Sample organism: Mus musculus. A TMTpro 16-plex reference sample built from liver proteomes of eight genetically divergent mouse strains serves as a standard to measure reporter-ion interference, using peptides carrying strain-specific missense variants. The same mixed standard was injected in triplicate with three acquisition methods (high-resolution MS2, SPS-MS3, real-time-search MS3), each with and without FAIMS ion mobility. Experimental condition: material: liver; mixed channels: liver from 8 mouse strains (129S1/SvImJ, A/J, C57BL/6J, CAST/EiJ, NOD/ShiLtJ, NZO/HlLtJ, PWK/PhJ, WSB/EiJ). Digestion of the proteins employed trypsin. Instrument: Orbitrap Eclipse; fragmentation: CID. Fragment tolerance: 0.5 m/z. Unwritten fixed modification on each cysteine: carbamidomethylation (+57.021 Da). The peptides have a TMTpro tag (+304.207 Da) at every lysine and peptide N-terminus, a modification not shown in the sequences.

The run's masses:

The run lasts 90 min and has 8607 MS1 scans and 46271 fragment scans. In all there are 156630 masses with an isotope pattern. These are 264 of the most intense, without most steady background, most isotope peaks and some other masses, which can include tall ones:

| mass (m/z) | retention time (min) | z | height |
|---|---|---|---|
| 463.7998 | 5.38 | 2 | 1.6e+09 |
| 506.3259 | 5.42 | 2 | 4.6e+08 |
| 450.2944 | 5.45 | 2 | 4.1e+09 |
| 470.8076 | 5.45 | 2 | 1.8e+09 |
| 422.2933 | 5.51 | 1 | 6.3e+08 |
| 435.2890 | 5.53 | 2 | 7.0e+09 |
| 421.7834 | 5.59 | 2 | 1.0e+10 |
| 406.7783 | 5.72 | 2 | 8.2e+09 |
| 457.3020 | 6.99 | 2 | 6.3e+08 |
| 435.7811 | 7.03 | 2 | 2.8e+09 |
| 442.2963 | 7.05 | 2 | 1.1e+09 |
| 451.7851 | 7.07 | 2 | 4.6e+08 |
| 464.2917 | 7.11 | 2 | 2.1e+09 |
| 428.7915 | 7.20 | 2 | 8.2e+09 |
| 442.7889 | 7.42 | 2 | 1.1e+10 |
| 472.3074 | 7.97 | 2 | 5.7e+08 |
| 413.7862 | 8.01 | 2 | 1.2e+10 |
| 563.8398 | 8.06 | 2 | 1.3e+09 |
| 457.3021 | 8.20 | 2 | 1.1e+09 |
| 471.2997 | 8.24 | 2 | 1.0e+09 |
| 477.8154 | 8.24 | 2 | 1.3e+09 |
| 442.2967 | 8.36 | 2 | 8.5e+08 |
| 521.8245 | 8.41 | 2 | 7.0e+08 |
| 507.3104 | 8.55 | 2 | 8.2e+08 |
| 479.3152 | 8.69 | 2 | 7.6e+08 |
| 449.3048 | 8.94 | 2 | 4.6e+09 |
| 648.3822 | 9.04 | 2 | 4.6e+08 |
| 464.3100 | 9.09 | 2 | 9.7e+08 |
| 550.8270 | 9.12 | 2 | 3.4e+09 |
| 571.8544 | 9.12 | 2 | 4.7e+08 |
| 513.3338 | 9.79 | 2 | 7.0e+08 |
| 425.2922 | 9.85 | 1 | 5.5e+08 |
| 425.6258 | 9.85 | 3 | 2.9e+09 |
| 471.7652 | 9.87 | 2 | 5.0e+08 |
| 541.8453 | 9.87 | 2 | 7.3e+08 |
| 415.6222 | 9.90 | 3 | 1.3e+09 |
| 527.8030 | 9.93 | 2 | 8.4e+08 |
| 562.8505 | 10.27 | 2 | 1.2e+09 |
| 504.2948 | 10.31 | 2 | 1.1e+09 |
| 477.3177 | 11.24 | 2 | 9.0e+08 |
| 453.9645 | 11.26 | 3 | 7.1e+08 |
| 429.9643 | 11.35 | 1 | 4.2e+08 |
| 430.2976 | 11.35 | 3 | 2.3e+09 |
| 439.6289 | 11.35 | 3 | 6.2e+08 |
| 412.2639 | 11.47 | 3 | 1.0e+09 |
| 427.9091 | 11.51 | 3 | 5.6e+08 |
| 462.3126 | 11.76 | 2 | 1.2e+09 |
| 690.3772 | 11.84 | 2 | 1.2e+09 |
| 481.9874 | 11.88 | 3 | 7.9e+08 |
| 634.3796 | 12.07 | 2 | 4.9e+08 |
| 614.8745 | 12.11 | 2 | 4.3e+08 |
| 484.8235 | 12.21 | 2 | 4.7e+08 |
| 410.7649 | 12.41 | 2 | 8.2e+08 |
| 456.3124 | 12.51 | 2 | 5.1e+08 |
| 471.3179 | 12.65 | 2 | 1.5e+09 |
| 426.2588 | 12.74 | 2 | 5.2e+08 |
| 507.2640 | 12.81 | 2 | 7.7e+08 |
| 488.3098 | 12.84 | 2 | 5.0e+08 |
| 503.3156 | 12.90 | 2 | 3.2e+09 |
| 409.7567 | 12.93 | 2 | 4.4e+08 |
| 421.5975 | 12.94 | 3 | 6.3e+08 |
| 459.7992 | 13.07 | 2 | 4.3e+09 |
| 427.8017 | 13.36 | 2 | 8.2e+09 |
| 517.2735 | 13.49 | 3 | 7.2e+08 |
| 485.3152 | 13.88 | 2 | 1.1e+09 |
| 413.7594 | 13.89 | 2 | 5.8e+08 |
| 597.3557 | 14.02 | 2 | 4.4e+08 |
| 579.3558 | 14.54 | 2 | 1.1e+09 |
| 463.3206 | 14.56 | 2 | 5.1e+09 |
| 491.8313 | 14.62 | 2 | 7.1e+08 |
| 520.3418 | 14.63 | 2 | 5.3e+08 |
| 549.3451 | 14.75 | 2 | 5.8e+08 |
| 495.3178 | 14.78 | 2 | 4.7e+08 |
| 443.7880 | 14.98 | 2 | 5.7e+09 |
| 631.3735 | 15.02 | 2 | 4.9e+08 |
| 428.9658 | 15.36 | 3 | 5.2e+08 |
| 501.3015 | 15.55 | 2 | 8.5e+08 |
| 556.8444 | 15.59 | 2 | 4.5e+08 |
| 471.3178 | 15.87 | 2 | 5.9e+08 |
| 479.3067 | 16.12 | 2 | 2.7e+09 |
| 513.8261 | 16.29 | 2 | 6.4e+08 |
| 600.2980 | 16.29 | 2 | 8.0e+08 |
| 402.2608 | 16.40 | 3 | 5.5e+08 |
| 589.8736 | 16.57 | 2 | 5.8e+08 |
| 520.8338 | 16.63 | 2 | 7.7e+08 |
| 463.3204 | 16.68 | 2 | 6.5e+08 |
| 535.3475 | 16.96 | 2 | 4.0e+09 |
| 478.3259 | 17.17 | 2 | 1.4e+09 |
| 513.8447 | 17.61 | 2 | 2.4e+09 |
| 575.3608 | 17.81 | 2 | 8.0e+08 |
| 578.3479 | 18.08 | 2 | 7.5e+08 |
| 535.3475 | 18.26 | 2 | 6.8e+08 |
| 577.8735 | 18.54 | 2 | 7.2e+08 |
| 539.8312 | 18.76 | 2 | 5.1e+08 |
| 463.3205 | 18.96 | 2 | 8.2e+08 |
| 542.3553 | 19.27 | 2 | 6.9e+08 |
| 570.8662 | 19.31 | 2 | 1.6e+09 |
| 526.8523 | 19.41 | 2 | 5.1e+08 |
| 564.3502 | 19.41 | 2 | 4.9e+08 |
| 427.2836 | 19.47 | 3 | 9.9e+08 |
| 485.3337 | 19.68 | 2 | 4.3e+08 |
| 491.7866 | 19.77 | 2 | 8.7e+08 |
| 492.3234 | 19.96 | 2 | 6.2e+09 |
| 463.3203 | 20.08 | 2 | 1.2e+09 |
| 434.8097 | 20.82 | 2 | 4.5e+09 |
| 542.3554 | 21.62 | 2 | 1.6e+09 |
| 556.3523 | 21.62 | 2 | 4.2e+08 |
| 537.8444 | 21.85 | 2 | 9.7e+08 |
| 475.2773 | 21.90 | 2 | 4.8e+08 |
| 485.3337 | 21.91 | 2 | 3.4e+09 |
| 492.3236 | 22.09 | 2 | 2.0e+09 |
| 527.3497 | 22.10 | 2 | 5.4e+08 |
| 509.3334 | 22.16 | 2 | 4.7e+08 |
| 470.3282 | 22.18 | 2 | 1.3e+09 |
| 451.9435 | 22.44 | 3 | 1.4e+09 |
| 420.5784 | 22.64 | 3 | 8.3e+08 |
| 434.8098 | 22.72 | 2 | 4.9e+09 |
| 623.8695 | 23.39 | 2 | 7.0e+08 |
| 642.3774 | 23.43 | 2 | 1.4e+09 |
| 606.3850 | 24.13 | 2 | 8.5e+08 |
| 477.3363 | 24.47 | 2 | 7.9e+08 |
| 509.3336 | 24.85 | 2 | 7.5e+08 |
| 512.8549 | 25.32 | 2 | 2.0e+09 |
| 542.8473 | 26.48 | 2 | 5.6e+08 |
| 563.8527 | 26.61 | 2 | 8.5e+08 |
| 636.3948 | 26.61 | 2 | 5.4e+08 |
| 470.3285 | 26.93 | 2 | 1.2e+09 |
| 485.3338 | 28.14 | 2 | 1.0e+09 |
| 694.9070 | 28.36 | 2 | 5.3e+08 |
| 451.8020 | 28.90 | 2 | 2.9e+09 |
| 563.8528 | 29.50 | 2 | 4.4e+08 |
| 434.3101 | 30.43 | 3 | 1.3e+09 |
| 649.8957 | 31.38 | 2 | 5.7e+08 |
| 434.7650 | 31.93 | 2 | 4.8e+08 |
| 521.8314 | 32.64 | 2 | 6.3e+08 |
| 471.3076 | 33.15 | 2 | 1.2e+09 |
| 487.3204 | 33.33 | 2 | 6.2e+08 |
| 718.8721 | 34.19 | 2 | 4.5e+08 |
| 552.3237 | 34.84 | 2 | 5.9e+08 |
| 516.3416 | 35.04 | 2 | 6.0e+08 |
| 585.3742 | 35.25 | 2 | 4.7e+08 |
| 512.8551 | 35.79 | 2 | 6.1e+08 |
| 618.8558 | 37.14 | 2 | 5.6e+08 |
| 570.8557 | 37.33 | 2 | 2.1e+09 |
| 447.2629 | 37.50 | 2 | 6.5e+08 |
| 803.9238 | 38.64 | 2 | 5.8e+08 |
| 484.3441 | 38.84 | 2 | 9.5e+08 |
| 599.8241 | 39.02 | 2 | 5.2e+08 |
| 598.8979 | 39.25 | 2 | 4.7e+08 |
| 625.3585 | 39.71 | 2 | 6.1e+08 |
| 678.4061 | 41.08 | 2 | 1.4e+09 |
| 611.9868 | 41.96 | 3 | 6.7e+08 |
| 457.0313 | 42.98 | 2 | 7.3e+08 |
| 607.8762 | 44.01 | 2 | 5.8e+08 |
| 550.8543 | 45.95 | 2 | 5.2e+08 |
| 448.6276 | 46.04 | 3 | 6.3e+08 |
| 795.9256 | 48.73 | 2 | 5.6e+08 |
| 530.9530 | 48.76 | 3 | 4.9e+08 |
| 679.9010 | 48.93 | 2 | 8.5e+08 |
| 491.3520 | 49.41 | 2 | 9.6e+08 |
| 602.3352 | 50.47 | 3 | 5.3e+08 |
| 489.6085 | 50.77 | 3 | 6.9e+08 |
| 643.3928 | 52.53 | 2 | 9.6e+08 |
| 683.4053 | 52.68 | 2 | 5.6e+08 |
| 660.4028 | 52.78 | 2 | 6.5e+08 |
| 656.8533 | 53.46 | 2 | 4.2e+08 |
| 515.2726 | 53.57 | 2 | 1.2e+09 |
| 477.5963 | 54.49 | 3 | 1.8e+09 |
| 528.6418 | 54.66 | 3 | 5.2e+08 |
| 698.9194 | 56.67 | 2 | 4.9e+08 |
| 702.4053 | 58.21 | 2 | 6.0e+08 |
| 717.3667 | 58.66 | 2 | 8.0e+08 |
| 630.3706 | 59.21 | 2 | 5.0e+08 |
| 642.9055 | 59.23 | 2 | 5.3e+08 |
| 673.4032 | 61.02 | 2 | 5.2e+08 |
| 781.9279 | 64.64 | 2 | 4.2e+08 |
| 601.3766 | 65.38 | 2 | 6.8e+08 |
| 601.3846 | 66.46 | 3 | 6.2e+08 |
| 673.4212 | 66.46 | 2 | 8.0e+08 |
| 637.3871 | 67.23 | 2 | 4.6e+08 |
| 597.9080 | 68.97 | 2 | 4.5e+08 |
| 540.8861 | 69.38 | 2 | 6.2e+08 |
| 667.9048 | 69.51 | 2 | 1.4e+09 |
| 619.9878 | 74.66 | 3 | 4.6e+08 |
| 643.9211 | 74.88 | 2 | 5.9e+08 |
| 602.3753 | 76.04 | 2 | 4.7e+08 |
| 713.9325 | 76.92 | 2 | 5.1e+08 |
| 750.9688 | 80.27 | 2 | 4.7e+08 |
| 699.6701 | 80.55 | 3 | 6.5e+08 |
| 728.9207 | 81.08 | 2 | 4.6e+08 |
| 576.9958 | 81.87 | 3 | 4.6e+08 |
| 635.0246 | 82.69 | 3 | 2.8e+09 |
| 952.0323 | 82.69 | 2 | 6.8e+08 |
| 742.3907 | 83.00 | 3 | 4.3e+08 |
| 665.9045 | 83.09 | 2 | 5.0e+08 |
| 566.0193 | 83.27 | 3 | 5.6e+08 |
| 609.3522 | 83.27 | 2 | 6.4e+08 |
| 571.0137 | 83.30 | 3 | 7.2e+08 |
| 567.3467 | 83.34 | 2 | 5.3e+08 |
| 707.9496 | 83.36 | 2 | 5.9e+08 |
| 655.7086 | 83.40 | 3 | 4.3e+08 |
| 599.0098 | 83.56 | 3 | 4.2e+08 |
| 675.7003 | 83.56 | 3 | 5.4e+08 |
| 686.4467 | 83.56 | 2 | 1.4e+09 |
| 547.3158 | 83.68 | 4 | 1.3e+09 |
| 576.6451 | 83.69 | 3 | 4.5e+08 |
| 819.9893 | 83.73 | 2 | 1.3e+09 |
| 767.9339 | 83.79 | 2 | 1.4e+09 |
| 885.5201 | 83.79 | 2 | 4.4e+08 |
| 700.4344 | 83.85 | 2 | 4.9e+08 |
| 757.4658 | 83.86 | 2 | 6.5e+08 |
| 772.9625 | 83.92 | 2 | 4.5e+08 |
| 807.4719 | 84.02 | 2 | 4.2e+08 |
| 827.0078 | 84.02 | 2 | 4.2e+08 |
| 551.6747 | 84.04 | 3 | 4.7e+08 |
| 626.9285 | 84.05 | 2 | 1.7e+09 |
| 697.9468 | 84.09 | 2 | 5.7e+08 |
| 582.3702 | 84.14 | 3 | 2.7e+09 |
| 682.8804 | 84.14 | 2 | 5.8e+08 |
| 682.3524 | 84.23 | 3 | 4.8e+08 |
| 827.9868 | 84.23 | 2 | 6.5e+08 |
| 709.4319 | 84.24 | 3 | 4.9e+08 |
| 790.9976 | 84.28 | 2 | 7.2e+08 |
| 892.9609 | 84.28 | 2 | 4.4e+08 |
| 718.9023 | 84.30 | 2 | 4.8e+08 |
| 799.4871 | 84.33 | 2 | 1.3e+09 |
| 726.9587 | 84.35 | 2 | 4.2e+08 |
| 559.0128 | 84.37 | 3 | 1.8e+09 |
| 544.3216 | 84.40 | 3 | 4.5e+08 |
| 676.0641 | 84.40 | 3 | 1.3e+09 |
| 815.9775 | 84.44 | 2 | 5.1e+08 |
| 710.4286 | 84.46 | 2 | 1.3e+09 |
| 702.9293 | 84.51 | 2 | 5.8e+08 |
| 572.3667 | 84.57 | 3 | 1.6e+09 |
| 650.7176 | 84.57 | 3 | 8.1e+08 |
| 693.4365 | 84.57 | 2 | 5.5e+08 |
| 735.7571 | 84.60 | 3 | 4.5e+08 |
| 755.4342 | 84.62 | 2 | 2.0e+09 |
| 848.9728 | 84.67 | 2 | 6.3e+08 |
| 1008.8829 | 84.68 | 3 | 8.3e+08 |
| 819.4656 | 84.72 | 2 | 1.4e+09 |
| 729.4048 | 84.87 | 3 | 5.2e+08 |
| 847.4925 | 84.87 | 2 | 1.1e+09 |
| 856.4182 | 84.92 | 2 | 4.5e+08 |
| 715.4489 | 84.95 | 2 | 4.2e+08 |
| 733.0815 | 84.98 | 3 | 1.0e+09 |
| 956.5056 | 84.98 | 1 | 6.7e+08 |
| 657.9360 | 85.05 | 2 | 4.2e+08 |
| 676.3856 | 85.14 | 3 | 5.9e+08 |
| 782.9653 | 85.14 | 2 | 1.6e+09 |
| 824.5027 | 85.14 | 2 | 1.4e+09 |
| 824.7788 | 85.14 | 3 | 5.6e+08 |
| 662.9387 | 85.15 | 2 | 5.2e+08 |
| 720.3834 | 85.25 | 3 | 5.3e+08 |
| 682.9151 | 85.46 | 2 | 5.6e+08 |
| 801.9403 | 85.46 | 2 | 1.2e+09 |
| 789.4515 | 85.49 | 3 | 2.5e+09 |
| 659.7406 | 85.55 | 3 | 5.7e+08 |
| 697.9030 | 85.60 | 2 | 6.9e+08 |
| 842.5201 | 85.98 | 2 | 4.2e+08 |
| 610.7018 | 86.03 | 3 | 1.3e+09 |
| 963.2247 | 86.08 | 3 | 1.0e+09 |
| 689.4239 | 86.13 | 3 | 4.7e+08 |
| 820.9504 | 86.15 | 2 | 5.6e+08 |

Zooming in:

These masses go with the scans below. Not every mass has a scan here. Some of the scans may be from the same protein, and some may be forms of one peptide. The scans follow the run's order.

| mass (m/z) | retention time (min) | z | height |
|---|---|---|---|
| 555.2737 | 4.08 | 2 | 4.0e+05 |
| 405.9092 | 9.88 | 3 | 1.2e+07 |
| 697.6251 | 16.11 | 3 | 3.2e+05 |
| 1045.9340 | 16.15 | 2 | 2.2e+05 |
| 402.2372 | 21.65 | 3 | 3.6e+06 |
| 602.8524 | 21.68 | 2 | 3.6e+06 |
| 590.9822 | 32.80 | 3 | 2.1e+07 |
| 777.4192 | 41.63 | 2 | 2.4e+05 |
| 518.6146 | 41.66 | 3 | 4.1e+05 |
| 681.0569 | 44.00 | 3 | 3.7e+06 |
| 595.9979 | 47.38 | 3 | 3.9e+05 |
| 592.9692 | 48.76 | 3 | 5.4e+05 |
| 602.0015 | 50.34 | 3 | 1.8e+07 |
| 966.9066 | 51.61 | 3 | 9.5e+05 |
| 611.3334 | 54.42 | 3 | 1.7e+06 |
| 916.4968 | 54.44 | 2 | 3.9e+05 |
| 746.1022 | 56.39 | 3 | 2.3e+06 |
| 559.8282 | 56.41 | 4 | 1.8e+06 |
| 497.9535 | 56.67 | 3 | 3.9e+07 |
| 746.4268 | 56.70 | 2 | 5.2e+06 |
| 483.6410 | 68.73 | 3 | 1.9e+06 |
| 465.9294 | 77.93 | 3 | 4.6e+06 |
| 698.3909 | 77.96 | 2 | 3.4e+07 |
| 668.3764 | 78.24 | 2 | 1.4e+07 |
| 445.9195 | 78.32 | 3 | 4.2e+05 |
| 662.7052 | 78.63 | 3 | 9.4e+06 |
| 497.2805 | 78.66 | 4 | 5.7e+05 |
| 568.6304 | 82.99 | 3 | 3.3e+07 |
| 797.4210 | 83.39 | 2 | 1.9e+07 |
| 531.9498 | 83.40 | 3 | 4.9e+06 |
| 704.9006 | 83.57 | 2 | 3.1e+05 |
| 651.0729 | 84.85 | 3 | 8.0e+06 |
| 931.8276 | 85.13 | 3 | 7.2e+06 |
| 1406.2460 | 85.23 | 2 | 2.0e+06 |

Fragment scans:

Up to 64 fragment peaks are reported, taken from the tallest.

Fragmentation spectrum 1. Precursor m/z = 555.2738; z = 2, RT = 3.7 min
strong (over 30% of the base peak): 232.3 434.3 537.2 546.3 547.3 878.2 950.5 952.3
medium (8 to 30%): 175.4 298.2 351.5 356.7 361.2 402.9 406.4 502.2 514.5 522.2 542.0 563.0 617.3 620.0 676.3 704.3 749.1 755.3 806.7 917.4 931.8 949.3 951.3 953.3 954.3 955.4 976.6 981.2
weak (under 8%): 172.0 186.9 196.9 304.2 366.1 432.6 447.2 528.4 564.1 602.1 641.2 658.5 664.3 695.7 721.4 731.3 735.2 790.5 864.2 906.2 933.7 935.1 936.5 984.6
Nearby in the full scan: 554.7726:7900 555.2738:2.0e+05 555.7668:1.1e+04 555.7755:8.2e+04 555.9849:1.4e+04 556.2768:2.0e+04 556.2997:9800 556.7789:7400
Possible peptides:
* EEGEEGR: 95%
Protein: BOS complex subunit NOMO1 (Nomo1, Q6GQT9)
Identified fragments: 232.3 (y2); 361.2 (y3); 547.3 (y5); 676.3 (y6); 434.3 (b1); 878.2 (b5); 602.1 (b3-H2O); 731.3 (b4-H2O); 917.4 (b6-H2O); 406.4 (a1); 721.4 (a4); 546.3 (prec-H2O++)

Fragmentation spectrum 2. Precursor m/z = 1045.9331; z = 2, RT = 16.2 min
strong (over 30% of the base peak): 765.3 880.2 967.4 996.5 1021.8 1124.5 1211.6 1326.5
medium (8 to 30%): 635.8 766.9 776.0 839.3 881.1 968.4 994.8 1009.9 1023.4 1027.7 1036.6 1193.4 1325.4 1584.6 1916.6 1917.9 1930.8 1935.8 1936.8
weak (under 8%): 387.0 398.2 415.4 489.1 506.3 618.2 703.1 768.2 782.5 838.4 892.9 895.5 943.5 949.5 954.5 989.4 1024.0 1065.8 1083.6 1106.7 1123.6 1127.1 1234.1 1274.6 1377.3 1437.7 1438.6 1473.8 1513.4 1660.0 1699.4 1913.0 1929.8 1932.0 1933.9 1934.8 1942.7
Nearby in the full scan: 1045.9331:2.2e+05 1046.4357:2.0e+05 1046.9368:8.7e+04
Possible peptides:
* SDEEDEDSDFGEEQR: 99%
Protein: Glycerol-3-phosphate acyltransferase 1, mitochondrial (Gpam, Q61586)
Identified fragments: 967.4 (y8); 1211.6 (y10); 1326.5 (y11); 1584.6 (y13); 1124.5 (b7); 1473.8 (b10); 1916.6 (b14); 949.5 (y8-H2O); 1437.7 (y12-H2O); 489.1 (b2-H2O); 765.3 (y6 or b4); 880.2 (y7 or b5); 1193.4 (b8-H2O or y10-H2O); 1036.6 (prec-H2O++); 968.4 (y8 isotope)

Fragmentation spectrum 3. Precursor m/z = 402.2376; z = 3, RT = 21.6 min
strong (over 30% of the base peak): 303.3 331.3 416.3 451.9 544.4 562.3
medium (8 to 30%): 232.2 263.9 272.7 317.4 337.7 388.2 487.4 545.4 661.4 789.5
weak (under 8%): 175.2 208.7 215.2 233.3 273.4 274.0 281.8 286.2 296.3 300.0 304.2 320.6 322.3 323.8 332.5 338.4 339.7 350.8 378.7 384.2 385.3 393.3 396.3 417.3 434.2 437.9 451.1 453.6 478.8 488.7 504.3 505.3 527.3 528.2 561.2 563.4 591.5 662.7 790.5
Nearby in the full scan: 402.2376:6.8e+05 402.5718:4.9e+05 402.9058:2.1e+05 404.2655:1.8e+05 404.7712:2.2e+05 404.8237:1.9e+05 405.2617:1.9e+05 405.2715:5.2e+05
Possible peptides:
* EAGVQIAGR: 99%
Protein: C-1-tetrahydrofolate synthase, cytoplasmic (Mthfd1, Q922D8)
Identified fragments: 232.2 (y2); 303.3 (y3); 416.3 (y4); 208.7 (y4++); 544.4 (y5); 272.7 (y5++); 350.8 (y7++); 434.2 (b1); 505.3 (b2); 562.3 (b3); 661.4 (b4); 331.3 (b4++); 789.5 (b5); 451.9 (b6++); 487.4 (b7++); 286.2 (y3-NH3); 527.3 (y5-NH3); 396.3 (prec-H2O+++); 417.3 (y4 isotope); 528.2 (y5-NH3 isotope); 545.4 (y5 isotope); 563.4 (b3 isotope); 790.5 (b5 isotope)

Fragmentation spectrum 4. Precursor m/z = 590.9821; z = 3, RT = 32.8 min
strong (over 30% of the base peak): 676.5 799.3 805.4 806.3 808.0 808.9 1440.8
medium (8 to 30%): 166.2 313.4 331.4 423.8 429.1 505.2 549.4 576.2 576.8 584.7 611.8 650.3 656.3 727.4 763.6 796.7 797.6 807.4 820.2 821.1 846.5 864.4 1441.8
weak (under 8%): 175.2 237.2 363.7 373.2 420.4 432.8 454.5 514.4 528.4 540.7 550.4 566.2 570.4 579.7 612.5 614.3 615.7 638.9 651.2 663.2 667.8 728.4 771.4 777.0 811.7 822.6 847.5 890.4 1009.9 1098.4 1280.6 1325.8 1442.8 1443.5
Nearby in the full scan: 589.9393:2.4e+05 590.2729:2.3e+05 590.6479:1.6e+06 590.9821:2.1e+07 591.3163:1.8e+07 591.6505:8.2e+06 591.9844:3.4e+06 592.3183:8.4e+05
Possible peptides:
* DETLTYAQVDRR: 99%
Protein: Long-chain fatty acid transport protein 2 (Slc27a2, O35488)
Identified fragments: 175.2 (y1); 331.4 (y2); 166.2 (y2++); 454.5 (y7++); 611.8 (y10++); 676.5 (y11++); 420.4 (b1); 549.4 (b2); 650.3 (b3); 763.6 (b4); 864.4 (b5); 514.4 (b6++); 1098.4 (b7); 1325.8 (b9); 1440.8 (b10); 799.3 (b11++); 313.4 (y2-H2O); 528.4 (y4-NH3); 656.3 (y5-NH3); 727.4 (y6-NH3); 846.5 (b5-H2O); 505.2 (y8++ or b6-H2O++); 550.4 (b2 isotope); 651.2 (b3 isotope); 728.4 (y6-NH3 isotope); 847.5 (b5-H2O isotope); 1441.8 (b10 isotope)

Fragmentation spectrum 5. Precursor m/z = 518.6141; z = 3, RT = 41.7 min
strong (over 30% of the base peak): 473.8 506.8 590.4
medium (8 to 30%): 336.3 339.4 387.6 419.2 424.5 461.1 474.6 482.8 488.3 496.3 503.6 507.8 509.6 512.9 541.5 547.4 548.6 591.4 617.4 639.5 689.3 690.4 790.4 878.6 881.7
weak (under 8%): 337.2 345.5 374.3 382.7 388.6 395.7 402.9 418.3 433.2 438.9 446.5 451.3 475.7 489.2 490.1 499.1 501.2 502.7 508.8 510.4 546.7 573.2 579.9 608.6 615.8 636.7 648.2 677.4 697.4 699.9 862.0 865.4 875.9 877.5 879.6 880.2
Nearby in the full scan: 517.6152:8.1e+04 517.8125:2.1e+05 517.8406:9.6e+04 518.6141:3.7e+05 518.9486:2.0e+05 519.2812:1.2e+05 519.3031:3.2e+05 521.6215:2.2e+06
Possible peptides:
* LMQSTVESAQR: 99%
Protein: C-1-tetrahydrofolate synthase, cytoplasmic (Mthfd1, Q922D8)
Identified fragments: 374.3 (y3); 461.1 (y4); 590.4 (y5); 689.3 (y6); 790.4 (y7); 395.7 (y7++); 877.5 (y8); 503.6 (y9++); 418.3 (b1); 677.4 (b3); 865.4 (b5); 482.8 (b6++); 547.4 (b7++); 473.8 (b6-H2O++); 617.4 (b9-H2O++); 512.9 (prec-H2O+++); 591.4 (y5 isotope)

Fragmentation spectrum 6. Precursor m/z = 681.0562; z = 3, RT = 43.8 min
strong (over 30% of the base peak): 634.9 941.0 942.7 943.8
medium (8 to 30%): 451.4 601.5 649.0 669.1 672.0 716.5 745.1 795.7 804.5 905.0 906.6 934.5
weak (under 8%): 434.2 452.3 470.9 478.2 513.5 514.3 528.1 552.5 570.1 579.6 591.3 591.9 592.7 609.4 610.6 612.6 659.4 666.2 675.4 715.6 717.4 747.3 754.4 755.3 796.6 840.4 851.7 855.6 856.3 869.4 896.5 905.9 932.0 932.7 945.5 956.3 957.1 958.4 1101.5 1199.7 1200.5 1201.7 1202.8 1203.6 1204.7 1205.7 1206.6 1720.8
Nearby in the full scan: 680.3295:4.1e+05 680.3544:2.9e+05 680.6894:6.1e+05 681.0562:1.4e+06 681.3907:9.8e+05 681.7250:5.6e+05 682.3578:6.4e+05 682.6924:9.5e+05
Possible peptides:
* ENYEFNGKK: 99%
Protein: Long-chain fatty acid transport protein 2 (Slc27a2, O35488)
Identified fragments: 451.4 (y1); 941.0 (y3); 470.9 (y3++); 528.1 (y4++); 1201.7 (y5); 601.5 (y5++); 666.2 (y6++); 804.5 (y8++); 434.2 (b1); 840.4 (b4); 1101.5 (b6); 795.7 (b8++ or y8-H2O++); 1202.8 (y5 isotope)

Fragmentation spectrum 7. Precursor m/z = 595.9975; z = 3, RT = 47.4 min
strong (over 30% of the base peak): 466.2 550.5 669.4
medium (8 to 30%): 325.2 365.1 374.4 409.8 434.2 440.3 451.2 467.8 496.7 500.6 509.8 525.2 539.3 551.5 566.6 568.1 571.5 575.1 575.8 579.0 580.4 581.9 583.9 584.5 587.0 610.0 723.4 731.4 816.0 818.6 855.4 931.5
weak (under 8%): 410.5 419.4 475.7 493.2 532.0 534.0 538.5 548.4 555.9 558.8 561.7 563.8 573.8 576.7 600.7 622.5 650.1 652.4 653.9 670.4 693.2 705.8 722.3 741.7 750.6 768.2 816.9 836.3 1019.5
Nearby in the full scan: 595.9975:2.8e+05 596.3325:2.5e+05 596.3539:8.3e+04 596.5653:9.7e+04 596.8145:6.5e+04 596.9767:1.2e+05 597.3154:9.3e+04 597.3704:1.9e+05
Possible peptides:
* AQGSVALSVTQD(-h2o)PAR: 30%
Protein: 3-hydroxyanthranilate 3,4-dioxygenase (Haao, Q78JT3), if the peptide is right
Identified fragments: 440.3 (y4); 568.1 (y5); 669.4 (y6); 855.4 (y8); 818.6 (b6); 931.5 (b7); 466.2 (b7++); 509.8 (b8++); 610.0 (b10++); 652.4 (y6-NH3); 550.5 (b9-H2O++); 670.4 (y6 isotope)

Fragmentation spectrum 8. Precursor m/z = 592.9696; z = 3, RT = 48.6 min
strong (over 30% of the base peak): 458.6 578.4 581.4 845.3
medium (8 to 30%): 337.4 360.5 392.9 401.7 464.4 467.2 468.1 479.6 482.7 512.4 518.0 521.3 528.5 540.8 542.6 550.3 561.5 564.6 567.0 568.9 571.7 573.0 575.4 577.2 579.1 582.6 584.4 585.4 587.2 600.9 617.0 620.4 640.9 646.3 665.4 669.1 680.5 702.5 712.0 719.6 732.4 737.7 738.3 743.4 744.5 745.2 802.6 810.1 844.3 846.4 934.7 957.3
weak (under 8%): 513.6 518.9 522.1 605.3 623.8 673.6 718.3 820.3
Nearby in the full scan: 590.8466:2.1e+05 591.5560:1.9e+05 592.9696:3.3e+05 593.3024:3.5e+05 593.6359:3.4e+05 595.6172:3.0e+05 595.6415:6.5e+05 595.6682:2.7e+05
Possible peptides:
* TDPTTLTD(-h2o)DEINR: 20%
* TDPTTLTDD(-h2o)EINR: 10%
Localization is not certain.
Protein: C-1-tetrahydrofolate synthase, cytoplasmic (Mthfd1, Q922D8), if the peptide is right
Identified fragments under the best match: 646.3 (y5); 743.4 (y6); 844.3 (y7); 957.3 (y8); 521.3 (b2); 820.3 (b5); 467.2 (b6++); 518.0 (b7++); 623.8 (b9++); 745.2 (b11++); 458.6 (b6-H2O++); 587.2 (prec-H2O+++); 522.1 (b2 isotope)

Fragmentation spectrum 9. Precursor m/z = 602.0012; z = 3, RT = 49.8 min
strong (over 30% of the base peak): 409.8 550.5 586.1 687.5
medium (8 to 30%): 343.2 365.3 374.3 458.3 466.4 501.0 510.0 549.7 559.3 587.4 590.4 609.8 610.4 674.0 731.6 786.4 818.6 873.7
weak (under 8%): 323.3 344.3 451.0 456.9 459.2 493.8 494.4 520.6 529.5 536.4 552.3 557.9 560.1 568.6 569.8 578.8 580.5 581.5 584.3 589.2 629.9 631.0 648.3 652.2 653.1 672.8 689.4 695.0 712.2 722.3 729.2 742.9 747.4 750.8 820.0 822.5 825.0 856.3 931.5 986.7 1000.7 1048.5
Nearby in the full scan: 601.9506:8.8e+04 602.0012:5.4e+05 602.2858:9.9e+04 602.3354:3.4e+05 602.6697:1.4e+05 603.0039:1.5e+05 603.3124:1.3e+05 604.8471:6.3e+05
Possible peptides:
* AQGSVALSVTQDPAR: 99%
Protein: 3-hydroxyanthranilate 3,4-dioxygenase (Haao, Q78JT3)
Identified fragments: 343.2 (y3); 458.3 (y4); 586.1 (y5); 687.5 (y6); 786.4 (y7); 873.7 (y8); 986.7 (y9); 529.5 (y10++); 747.4 (b5); 374.3 (b5++); 818.6 (b6); 409.8 (b6++); 466.4 (b7++); 510.0 (b8++); 559.3 (b9++); 609.8 (b10++); 674.0 (b11++); 731.6 (b12++); 501.0 (b8-H2O++); 550.5 (b9-H2O++); 459.2 (y4 isotope)

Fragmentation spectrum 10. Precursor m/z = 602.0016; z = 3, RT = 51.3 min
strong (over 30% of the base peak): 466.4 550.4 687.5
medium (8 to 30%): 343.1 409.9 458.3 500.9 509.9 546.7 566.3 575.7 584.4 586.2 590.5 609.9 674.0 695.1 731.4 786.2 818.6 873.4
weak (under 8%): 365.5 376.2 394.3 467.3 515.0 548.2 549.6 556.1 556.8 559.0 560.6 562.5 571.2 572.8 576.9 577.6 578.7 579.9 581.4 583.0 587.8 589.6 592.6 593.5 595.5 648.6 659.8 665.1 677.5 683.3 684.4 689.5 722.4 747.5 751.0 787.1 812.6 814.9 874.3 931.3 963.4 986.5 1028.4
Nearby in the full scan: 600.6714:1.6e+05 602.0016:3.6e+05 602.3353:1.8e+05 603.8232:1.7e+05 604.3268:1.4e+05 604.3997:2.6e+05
The same precursor as scan 9, but 2 min later. The peaks in common include scan 9's b12++, y3, y4, y5, y6, y7, y8 and y9.
Possible peptides:
* AQGSVALSVTQDPAR: 99%
Protein: 3-hydroxyanthranilate 3,4-dioxygenase (Haao, Q78JT3)
Identified fragments: 343.1 (y3); 458.3 (y4); 586.2 (y5); 687.5 (y6); 786.2 (y7); 873.4 (y8); 986.5 (y9); 376.2 (b1); 747.5 (b5); 818.6 (b6); 409.9 (b6++); 466.4 (b7++); 509.9 (b8++); 609.9 (b10++); 674.0 (b11++); 731.4 (b12++); 500.9 (b8-H2O++); 550.4 (b9-H2O++); 787.1 (y7 isotope); 874.3 (y8 isotope)

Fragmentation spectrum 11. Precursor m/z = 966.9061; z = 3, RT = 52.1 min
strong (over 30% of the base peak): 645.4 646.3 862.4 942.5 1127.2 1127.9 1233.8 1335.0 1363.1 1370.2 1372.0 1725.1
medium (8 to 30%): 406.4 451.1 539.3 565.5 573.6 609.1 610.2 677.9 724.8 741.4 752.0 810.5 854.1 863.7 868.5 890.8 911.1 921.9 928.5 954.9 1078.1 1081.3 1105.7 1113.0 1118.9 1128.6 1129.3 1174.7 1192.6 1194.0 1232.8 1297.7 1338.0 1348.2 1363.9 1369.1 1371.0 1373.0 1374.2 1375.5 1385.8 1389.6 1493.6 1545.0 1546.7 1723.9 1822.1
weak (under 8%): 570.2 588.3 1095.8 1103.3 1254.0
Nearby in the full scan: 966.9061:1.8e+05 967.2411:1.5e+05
Possible peptides:
* EGNHKPGTDYLKPPK at M+1: 99%
Protein: Arginase-1 (Arg1, Q61176)
Identified fragments: 451.1 (y1); 645.4 (y3); 539.3 (y4++); 1723.9 (y10); 862.4 (y10++); 1232.8 (y14++); 1174.7 (b5); 570.2 (b10+++); 911.1 (b11++); 1127.2 (b12++); 752.0 (b12+++); 588.3 (b3-NH3); 646.3 (y3 isotope)

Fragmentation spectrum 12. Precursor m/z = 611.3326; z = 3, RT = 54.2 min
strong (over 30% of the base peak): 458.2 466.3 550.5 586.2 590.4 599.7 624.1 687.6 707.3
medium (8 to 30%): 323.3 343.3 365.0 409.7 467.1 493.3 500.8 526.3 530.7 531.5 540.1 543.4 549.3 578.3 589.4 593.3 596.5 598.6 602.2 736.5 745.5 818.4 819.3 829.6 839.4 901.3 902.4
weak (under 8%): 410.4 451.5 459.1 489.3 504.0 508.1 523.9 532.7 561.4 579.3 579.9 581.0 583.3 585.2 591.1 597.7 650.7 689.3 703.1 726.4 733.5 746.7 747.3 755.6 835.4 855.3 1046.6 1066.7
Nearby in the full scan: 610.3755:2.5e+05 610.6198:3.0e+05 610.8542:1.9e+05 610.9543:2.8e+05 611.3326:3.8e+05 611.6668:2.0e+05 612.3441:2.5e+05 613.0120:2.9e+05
Against scan 10, the neutral mass is about 27.99 Da heavier. The peaks in common include that scan's b5, b6, b7++, y3, y4 and y5. Shifted by that mass, divided by the ion's charge: that scan's b8++ to 523.9, b10++ to 624.1, b12++ to 745.5, y8 to 901.3.
Possible peptides:
* AQGSVALS(fo)VTQDPAR: 90%
Protein: 3-hydroxyanthranilate 3,4-dioxygenase (Haao, Q78JT3)
Identified fragments: 343.3 (y3); 458.2 (y4); 586.2 (y5); 901.3 (y8); 451.5 (y8++); 543.4 (y10++); 561.4 (b3); 747.3 (b5); 818.4 (b6); 466.3 (b7++); 1046.6 (b8); 523.9 (b8++); 624.1 (b10++); 745.5 (b12++); 829.6 (b14++); 736.5 (b12-H2O++); 687.6 (y6 or b11++); 459.1 (y4 isotope); 819.3 (b6 isotope)

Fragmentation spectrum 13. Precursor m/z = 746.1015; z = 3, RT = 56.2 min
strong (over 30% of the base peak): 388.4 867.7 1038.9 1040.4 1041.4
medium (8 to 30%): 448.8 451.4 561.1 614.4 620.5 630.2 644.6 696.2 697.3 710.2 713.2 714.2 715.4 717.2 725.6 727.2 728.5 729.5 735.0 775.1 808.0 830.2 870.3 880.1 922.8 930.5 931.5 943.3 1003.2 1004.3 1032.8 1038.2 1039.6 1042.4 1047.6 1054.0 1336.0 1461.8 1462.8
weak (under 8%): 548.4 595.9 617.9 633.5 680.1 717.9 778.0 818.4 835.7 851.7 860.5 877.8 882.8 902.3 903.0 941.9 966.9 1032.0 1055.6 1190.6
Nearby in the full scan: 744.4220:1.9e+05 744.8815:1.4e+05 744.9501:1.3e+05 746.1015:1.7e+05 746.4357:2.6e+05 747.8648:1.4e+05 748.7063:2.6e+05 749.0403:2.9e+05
Possible peptides:
* AQGSVALSVTQDPARK: 90%
Protein: 3-hydroxyanthranilate 3,4-dioxygenase (Haao, Q78JT3)
Identified fragments: 451.4 (y1); 388.4 (y4++); 710.2 (y10++); 561.1 (b3); 818.4 (b6); 931.5 (b7); 1461.8 (b12); 630.2 (b4-H2O); 729.5 (b5-H2O)

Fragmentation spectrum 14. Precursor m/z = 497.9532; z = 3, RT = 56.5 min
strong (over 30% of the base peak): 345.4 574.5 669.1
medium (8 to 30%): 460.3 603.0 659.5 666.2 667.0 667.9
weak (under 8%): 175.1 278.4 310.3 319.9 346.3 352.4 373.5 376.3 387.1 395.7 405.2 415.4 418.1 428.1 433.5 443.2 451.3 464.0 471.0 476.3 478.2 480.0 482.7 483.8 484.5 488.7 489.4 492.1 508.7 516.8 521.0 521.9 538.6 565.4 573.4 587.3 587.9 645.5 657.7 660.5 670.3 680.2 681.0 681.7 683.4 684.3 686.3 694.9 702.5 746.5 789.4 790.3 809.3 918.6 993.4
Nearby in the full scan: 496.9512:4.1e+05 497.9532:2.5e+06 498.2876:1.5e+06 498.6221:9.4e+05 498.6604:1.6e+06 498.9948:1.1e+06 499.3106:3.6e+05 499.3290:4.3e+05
Possible peptides:
* RLESELDGLR: 99%
Protein: 3-hydroxyanthranilate 3,4-dioxygenase (Haao, Q78JT3)
Identified fragments: 175.1 (y1); 345.4 (y3); 460.3 (y4); 573.4 (y5); 702.5 (y6); 789.4 (y7); 603.0 (b8++); 659.5 (b9++); 574.5 (b2 or b7++)

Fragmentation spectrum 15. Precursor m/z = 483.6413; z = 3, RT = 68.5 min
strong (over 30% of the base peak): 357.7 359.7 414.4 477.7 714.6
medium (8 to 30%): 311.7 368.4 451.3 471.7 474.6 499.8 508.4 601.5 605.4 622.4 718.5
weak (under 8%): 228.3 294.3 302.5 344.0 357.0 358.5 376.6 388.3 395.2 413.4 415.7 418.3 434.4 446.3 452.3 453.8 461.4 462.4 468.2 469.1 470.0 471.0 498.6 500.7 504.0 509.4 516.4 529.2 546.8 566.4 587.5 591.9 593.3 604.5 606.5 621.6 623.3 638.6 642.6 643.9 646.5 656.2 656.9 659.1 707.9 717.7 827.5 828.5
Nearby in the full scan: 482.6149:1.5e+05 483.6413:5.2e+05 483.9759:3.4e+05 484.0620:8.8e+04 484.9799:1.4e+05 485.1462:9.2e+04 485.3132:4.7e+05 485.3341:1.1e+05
Possible peptides:
* APAGILNGK: 99%
Protein: C-1-tetrahydrofolate synthase, cytoplasmic (Mthfd1, Q922D8)
Identified fragments: 451.3 (y1); 508.4 (y2); 622.4 (y3); 311.7 (y3++); 368.4 (y4++); 601.5 (b4); 714.6 (b5); 357.7 (b5++); 827.5 (b6); 414.4 (b6++); 471.7 (b7++); 499.8 (b8++); 604.5 (y3-H2O); 605.4 (y3-NH3); 718.5 (y4-NH3); 477.7 (prec-H2O+++); 452.3 (y1 isotope); 509.4 (y2 isotope); 606.5 (y3-NH3 isotope); 623.3 (y3 isotope); 828.5 (b6 isotope)

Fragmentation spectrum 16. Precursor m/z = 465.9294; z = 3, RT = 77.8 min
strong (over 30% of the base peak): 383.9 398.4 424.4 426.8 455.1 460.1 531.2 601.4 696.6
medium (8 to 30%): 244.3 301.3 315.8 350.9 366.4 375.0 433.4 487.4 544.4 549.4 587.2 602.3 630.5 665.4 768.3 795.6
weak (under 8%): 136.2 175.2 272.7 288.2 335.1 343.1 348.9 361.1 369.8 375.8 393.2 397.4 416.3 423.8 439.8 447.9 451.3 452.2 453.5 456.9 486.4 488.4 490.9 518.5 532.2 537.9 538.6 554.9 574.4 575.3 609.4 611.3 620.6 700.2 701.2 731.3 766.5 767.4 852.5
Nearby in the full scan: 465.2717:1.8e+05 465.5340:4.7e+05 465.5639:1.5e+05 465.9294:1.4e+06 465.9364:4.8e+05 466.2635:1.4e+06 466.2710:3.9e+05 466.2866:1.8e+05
Possible peptides:
* IMFVGGPNTR: 99%
Protein: 3-hydroxyanthranilate 3,4-dioxygenase (Haao, Q78JT3)
Identified fragments: 175.2 (y1); 487.4 (y4); 244.3 (y4++); 544.4 (y5); 272.7 (y5++); 601.4 (y6); 301.3 (y6++); 350.9 (y7++); 424.4 (y8++); 549.4 (b2); 696.6 (b3); 795.6 (b4); 398.4 (b4++); 852.5 (b5); 426.8 (b5++); 455.1 (b6++); 460.1 (prec-H2O+++); 488.4 (y4 isotope); 602.3 (y6 isotope)

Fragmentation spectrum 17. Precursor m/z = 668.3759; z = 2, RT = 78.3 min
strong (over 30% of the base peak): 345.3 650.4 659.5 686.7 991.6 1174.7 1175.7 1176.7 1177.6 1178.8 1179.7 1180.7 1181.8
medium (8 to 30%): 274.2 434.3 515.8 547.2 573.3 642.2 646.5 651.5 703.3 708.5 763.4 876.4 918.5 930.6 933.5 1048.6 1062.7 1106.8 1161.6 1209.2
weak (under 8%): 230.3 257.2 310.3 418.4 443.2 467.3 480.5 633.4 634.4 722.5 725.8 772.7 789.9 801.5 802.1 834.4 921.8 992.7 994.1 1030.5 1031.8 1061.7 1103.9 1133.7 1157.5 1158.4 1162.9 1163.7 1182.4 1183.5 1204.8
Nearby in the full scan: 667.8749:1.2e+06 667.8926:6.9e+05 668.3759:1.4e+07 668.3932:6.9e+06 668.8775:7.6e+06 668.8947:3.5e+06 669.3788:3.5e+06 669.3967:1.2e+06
Possible peptides:
* LESELDGLR: 99%
Protein: 3-hydroxyanthranilate 3,4-dioxygenase (Haao, Q78JT3)
Identified fragments: 345.3 (y3); 573.3 (y5); 918.5 (y8); 418.4 (b1); 547.2 (b2); 634.4 (b3); 763.4 (b4); 876.4 (b5); 991.6 (b6); 1048.6 (b7); 1161.6 (b8); 443.2 (y4-NH3); 1030.5 (b7-H2O); 1133.7 (a8); 659.5 (prec-H2O++); 992.7 (b6 isotope)

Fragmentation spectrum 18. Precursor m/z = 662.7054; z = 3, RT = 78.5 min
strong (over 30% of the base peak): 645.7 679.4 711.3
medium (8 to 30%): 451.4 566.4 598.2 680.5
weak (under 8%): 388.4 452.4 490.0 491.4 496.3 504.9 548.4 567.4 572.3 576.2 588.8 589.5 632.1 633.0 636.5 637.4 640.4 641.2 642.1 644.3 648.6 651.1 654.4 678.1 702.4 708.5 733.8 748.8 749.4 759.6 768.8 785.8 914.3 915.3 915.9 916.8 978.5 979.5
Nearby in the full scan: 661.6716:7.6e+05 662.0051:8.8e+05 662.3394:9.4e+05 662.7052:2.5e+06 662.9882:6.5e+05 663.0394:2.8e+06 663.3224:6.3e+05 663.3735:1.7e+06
Possible peptides:
* TSNTNGVDTILDK: 90%
Protein: Long-chain fatty acid transport protein 2 (Slc27a2, O35488)
Identified fragments: 451.4 (y1); 566.4 (y2); 679.4 (y3); 708.5 (b4); 490.0 (b7++); 598.2 (b9++); 654.4 (b10++); 711.3 (b11++); 548.4 (y2-H2O); 588.8 (b9-H2O++); 645.7 (b10-H2O++); 452.4 (y1 isotope); 567.4 (y2 isotope); 680.5 (y3 isotope)

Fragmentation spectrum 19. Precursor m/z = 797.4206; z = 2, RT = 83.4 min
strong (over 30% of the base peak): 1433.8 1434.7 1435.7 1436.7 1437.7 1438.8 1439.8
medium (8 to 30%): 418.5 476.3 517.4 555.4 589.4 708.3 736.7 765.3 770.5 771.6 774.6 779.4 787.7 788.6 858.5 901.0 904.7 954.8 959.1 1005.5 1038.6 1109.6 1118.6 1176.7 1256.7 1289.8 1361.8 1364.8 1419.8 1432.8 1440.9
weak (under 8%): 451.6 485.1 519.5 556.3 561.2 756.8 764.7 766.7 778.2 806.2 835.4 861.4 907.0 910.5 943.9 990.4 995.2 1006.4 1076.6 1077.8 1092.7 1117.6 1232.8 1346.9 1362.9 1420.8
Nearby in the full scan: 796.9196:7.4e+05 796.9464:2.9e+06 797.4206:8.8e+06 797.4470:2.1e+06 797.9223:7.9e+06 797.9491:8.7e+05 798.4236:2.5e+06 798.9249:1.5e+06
Possible peptides:
* GNLFSSQAFYR: 99%
Protein: Bile acid-CoA:amino acid N-acyltransferase (Baat, Q91X34)
Identified fragments: 858.5 (y7); 1005.5 (y8); 1118.6 (y9); 476.3 (b2); 589.4 (b3); 910.5 (b6); 1038.6 (b7); 1109.6 (b8); 1256.7 (b9); 1419.8 (b10); 1092.7 (b8-NH3); 788.6 (prec-H2O++); 1006.4 (y8 isotope); 1420.8 (b10 isotope)

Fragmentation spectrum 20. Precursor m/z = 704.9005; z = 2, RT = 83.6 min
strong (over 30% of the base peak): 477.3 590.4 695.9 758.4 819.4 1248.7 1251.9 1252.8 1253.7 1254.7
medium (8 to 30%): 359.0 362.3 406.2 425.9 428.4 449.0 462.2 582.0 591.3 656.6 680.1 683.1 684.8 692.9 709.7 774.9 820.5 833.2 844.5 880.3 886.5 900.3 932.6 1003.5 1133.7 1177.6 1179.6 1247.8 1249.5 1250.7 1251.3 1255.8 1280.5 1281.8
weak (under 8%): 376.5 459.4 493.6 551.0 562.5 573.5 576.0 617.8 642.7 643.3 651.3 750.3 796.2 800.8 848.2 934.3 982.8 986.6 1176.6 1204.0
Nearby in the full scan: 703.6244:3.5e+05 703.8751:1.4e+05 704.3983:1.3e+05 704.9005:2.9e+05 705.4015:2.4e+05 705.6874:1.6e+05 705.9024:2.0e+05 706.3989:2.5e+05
Possible peptides:
* TALPAPMFTR: 99%
Protein: Oxysterol-binding protein-related protein 2 (Osbpl2, Q8BX94)
Identified fragments: 651.3 (y5); 819.4 (y7); 932.6 (y8); 1003.5 (y9); 477.3 (b2); 590.4 (b3); 758.4 (b5); 986.6 (b7); 1133.7 (b8); 459.4 (b2-H2O); 562.5 (a3); 406.2 (b1 or y3-NH3); 695.9 (prec-H2O++); 591.3 (b3 isotope); 820.5 (y7 isotope)

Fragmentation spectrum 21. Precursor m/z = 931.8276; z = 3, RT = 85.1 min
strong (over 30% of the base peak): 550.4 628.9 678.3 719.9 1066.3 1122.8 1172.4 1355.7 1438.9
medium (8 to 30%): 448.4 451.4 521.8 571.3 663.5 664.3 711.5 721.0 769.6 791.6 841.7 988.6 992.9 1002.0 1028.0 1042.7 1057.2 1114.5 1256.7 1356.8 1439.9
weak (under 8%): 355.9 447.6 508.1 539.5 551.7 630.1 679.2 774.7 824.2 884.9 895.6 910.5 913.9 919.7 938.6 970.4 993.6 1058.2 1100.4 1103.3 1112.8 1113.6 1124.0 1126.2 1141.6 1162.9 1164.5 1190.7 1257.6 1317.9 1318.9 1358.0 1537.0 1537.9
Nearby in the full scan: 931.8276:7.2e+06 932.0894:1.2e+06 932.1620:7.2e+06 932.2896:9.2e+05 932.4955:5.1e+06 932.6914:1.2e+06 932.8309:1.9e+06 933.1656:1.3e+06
Possible peptides:
* D(-h2o)HGDLAFVDVPNDSSFQIVK: 55%
* DHGD(-h2o)LAFVDVPNDSSFQIVK: 35%
Localization is not certain.
Protein: Arginase-1 (Arg1, Q61176)
Identified fragments under the best match: 451.4 (y1); 550.4 (y2); 663.5 (y3); 791.6 (y4); 938.6 (y5); 1112.8 (y7); 1438.9 (y10); 719.9 (y10++); 1537.9 (y11); 769.6 (y11++); 539.5 (b2); 711.5 (b4); 895.6 (b6); 448.4 (b6++); 521.8 (b7++); 1141.6 (b8); 571.3 (b8++); 1256.7 (b9); 628.9 (b9++); 1355.7 (b10); 678.3 (b10++); 841.7 (b13++); 884.9 (b14++); 1002.0 (b16++); 1066.3 (b17++); 1122.8 (b18++); 1172.4 (b19++); 919.7 (b15-H2O++); 992.9 (b16-H2O++); 1057.2 (b17-H2O++); 1257.6 (b9 isotope); 1356.8 (b10 isotope); 1439.9 (y10 isotope)

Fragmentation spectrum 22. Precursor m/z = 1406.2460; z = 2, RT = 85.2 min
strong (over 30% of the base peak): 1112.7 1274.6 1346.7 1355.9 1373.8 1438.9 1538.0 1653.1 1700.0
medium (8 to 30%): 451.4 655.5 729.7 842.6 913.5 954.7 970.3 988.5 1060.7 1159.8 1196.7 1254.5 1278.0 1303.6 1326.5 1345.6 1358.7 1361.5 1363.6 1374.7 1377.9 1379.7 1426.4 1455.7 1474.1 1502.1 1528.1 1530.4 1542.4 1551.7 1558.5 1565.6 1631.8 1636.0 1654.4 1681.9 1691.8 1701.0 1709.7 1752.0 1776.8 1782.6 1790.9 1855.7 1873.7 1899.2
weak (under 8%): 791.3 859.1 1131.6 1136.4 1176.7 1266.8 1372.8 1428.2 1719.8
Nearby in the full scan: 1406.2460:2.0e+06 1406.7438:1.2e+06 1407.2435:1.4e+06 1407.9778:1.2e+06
Possible peptides:
* DHGDLAFVDVPNDSSFQIVK: 99%
Protein: Arginase-1 (Arg1, Q61176)
Identified fragments: 451.4 (y1); 1112.7 (y7); 1438.9 (y10); 1538.0 (y11); 1653.1 (y12); 1752.0 (y13); 1899.2 (y14); 1196.7 (y19++); 729.7 (b4); 842.6 (b5); 913.5 (b6); 1060.7 (b7); 1159.8 (b8); 1274.6 (b9); 1373.8 (b10); 1700.0 (b13); 1636.0 (y12-NH3); 1355.9 (b10-H2O); 1681.9 (b13-H2O); 1374.7 (b10 isotope); 1701.0 (b13 isotope)

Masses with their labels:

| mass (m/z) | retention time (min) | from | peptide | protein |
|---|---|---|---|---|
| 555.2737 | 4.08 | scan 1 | EEGEEGR | Nomo1 |
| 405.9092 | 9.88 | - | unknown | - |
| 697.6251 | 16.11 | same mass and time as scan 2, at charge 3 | SDEEDEDSDFGEEQR | Gpam |
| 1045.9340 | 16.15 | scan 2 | SDEEDEDSDFGEEQR | Gpam |
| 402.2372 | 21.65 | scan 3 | EAGVQIAGR | Mthfd1 |
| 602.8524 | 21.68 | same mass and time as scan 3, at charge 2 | EAGVQIAGR | Mthfd1 |
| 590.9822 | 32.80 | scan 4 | DETLTYAQVDRR | Slc27a2 |
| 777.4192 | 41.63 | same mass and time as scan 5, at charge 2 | LMQSTVESAQR | Mthfd1 |
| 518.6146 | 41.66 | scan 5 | LMQSTVESAQR | Mthfd1 |
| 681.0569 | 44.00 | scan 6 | ENYEFNGKK | Slc27a2 |
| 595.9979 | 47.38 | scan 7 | AQGSVALSVTQD(-h2o)PAR (only a guess) | Haao, if the peptide is right |
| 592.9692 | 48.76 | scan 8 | TDPTTLTD(-h2o)DEINR (only a guess) | Mthfd1, if the peptide is right |
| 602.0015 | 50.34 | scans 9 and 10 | AQGSVALSVTQDPAR | Haao |
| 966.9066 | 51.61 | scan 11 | EGNHKPGTDYLKPPK at M+1 | Arg1 |
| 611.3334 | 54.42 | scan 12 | AQGSVALS(fo)VTQDPAR | Haao |
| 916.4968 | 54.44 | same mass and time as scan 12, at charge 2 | AQGSVALS(fo)VTQDPAR | Haao |
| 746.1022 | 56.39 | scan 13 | AQGSVALSVTQDPARK | Haao |
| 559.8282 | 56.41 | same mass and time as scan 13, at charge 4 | AQGSVALSVTQDPARK | Haao |
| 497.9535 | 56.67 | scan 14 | RLESELDGLR | Haao |
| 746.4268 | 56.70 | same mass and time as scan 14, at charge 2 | RLESELDGLR | Haao |
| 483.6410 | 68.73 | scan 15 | APAGILNGK | Mthfd1 |
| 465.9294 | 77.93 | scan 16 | IMFVGGPNTR | Haao |
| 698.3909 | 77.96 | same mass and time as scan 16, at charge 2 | IMFVGGPNTR | Haao |
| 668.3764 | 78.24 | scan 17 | LESELDGLR | Haao |
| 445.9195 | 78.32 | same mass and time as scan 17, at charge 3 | LESELDGLR | Haao |
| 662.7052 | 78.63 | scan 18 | TSNTNGVDTILDK | Slc27a2 |
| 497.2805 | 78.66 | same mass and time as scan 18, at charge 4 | TSNTNGVDTILDK | Slc27a2 |
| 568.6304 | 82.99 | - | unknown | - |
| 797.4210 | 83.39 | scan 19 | GNLFSSQAFYR | Baat |
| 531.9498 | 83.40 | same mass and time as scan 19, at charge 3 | GNLFSSQAFYR | Baat |
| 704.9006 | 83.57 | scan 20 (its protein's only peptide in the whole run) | TALPAPMFTR | Osbpl2 (rests on one peptide) |
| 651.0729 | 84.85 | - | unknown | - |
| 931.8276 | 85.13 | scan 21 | D(-h2o)HGDLAFVDVPNDSSFQIVK (site uncertain) | Arg1 |
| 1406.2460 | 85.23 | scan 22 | DHGDLAFVDVPNDSSFQIVK | Arg1 |

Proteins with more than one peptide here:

- Scans 3, 5 and 15: 3 peptides of C-1-tetrahydrofolate synthase, cytoplasmic (Mthfd1, Q922D8). These scans cover residues 2-10, 158-166 and 283-293 of its 935 residues. Scan 8 may belong here too.
- Scans 4, 6 and 18: 3 peptides of Long-chain fatty acid transport protein 2 (Slc27a2, O35488). These scans cover residues 76-87, 185-197 and 533-541 of its 620 residues.
- Scans 9, 10, 12, 13, 14, 16 and 17: 5 peptides of 3-hydroxyanthranilate 3,4-dioxygenase (Haao, Q78JT3). These scans cover residues 34-43, 108-117 and 267-282 of its 286 residues. Scan 7 may belong here too.
- Scans 11, 21 and 22: 2 peptides of Arginase-1 (Arg1, Q61176). These scans cover residues 49-68 and 309-323 of its 323 residues.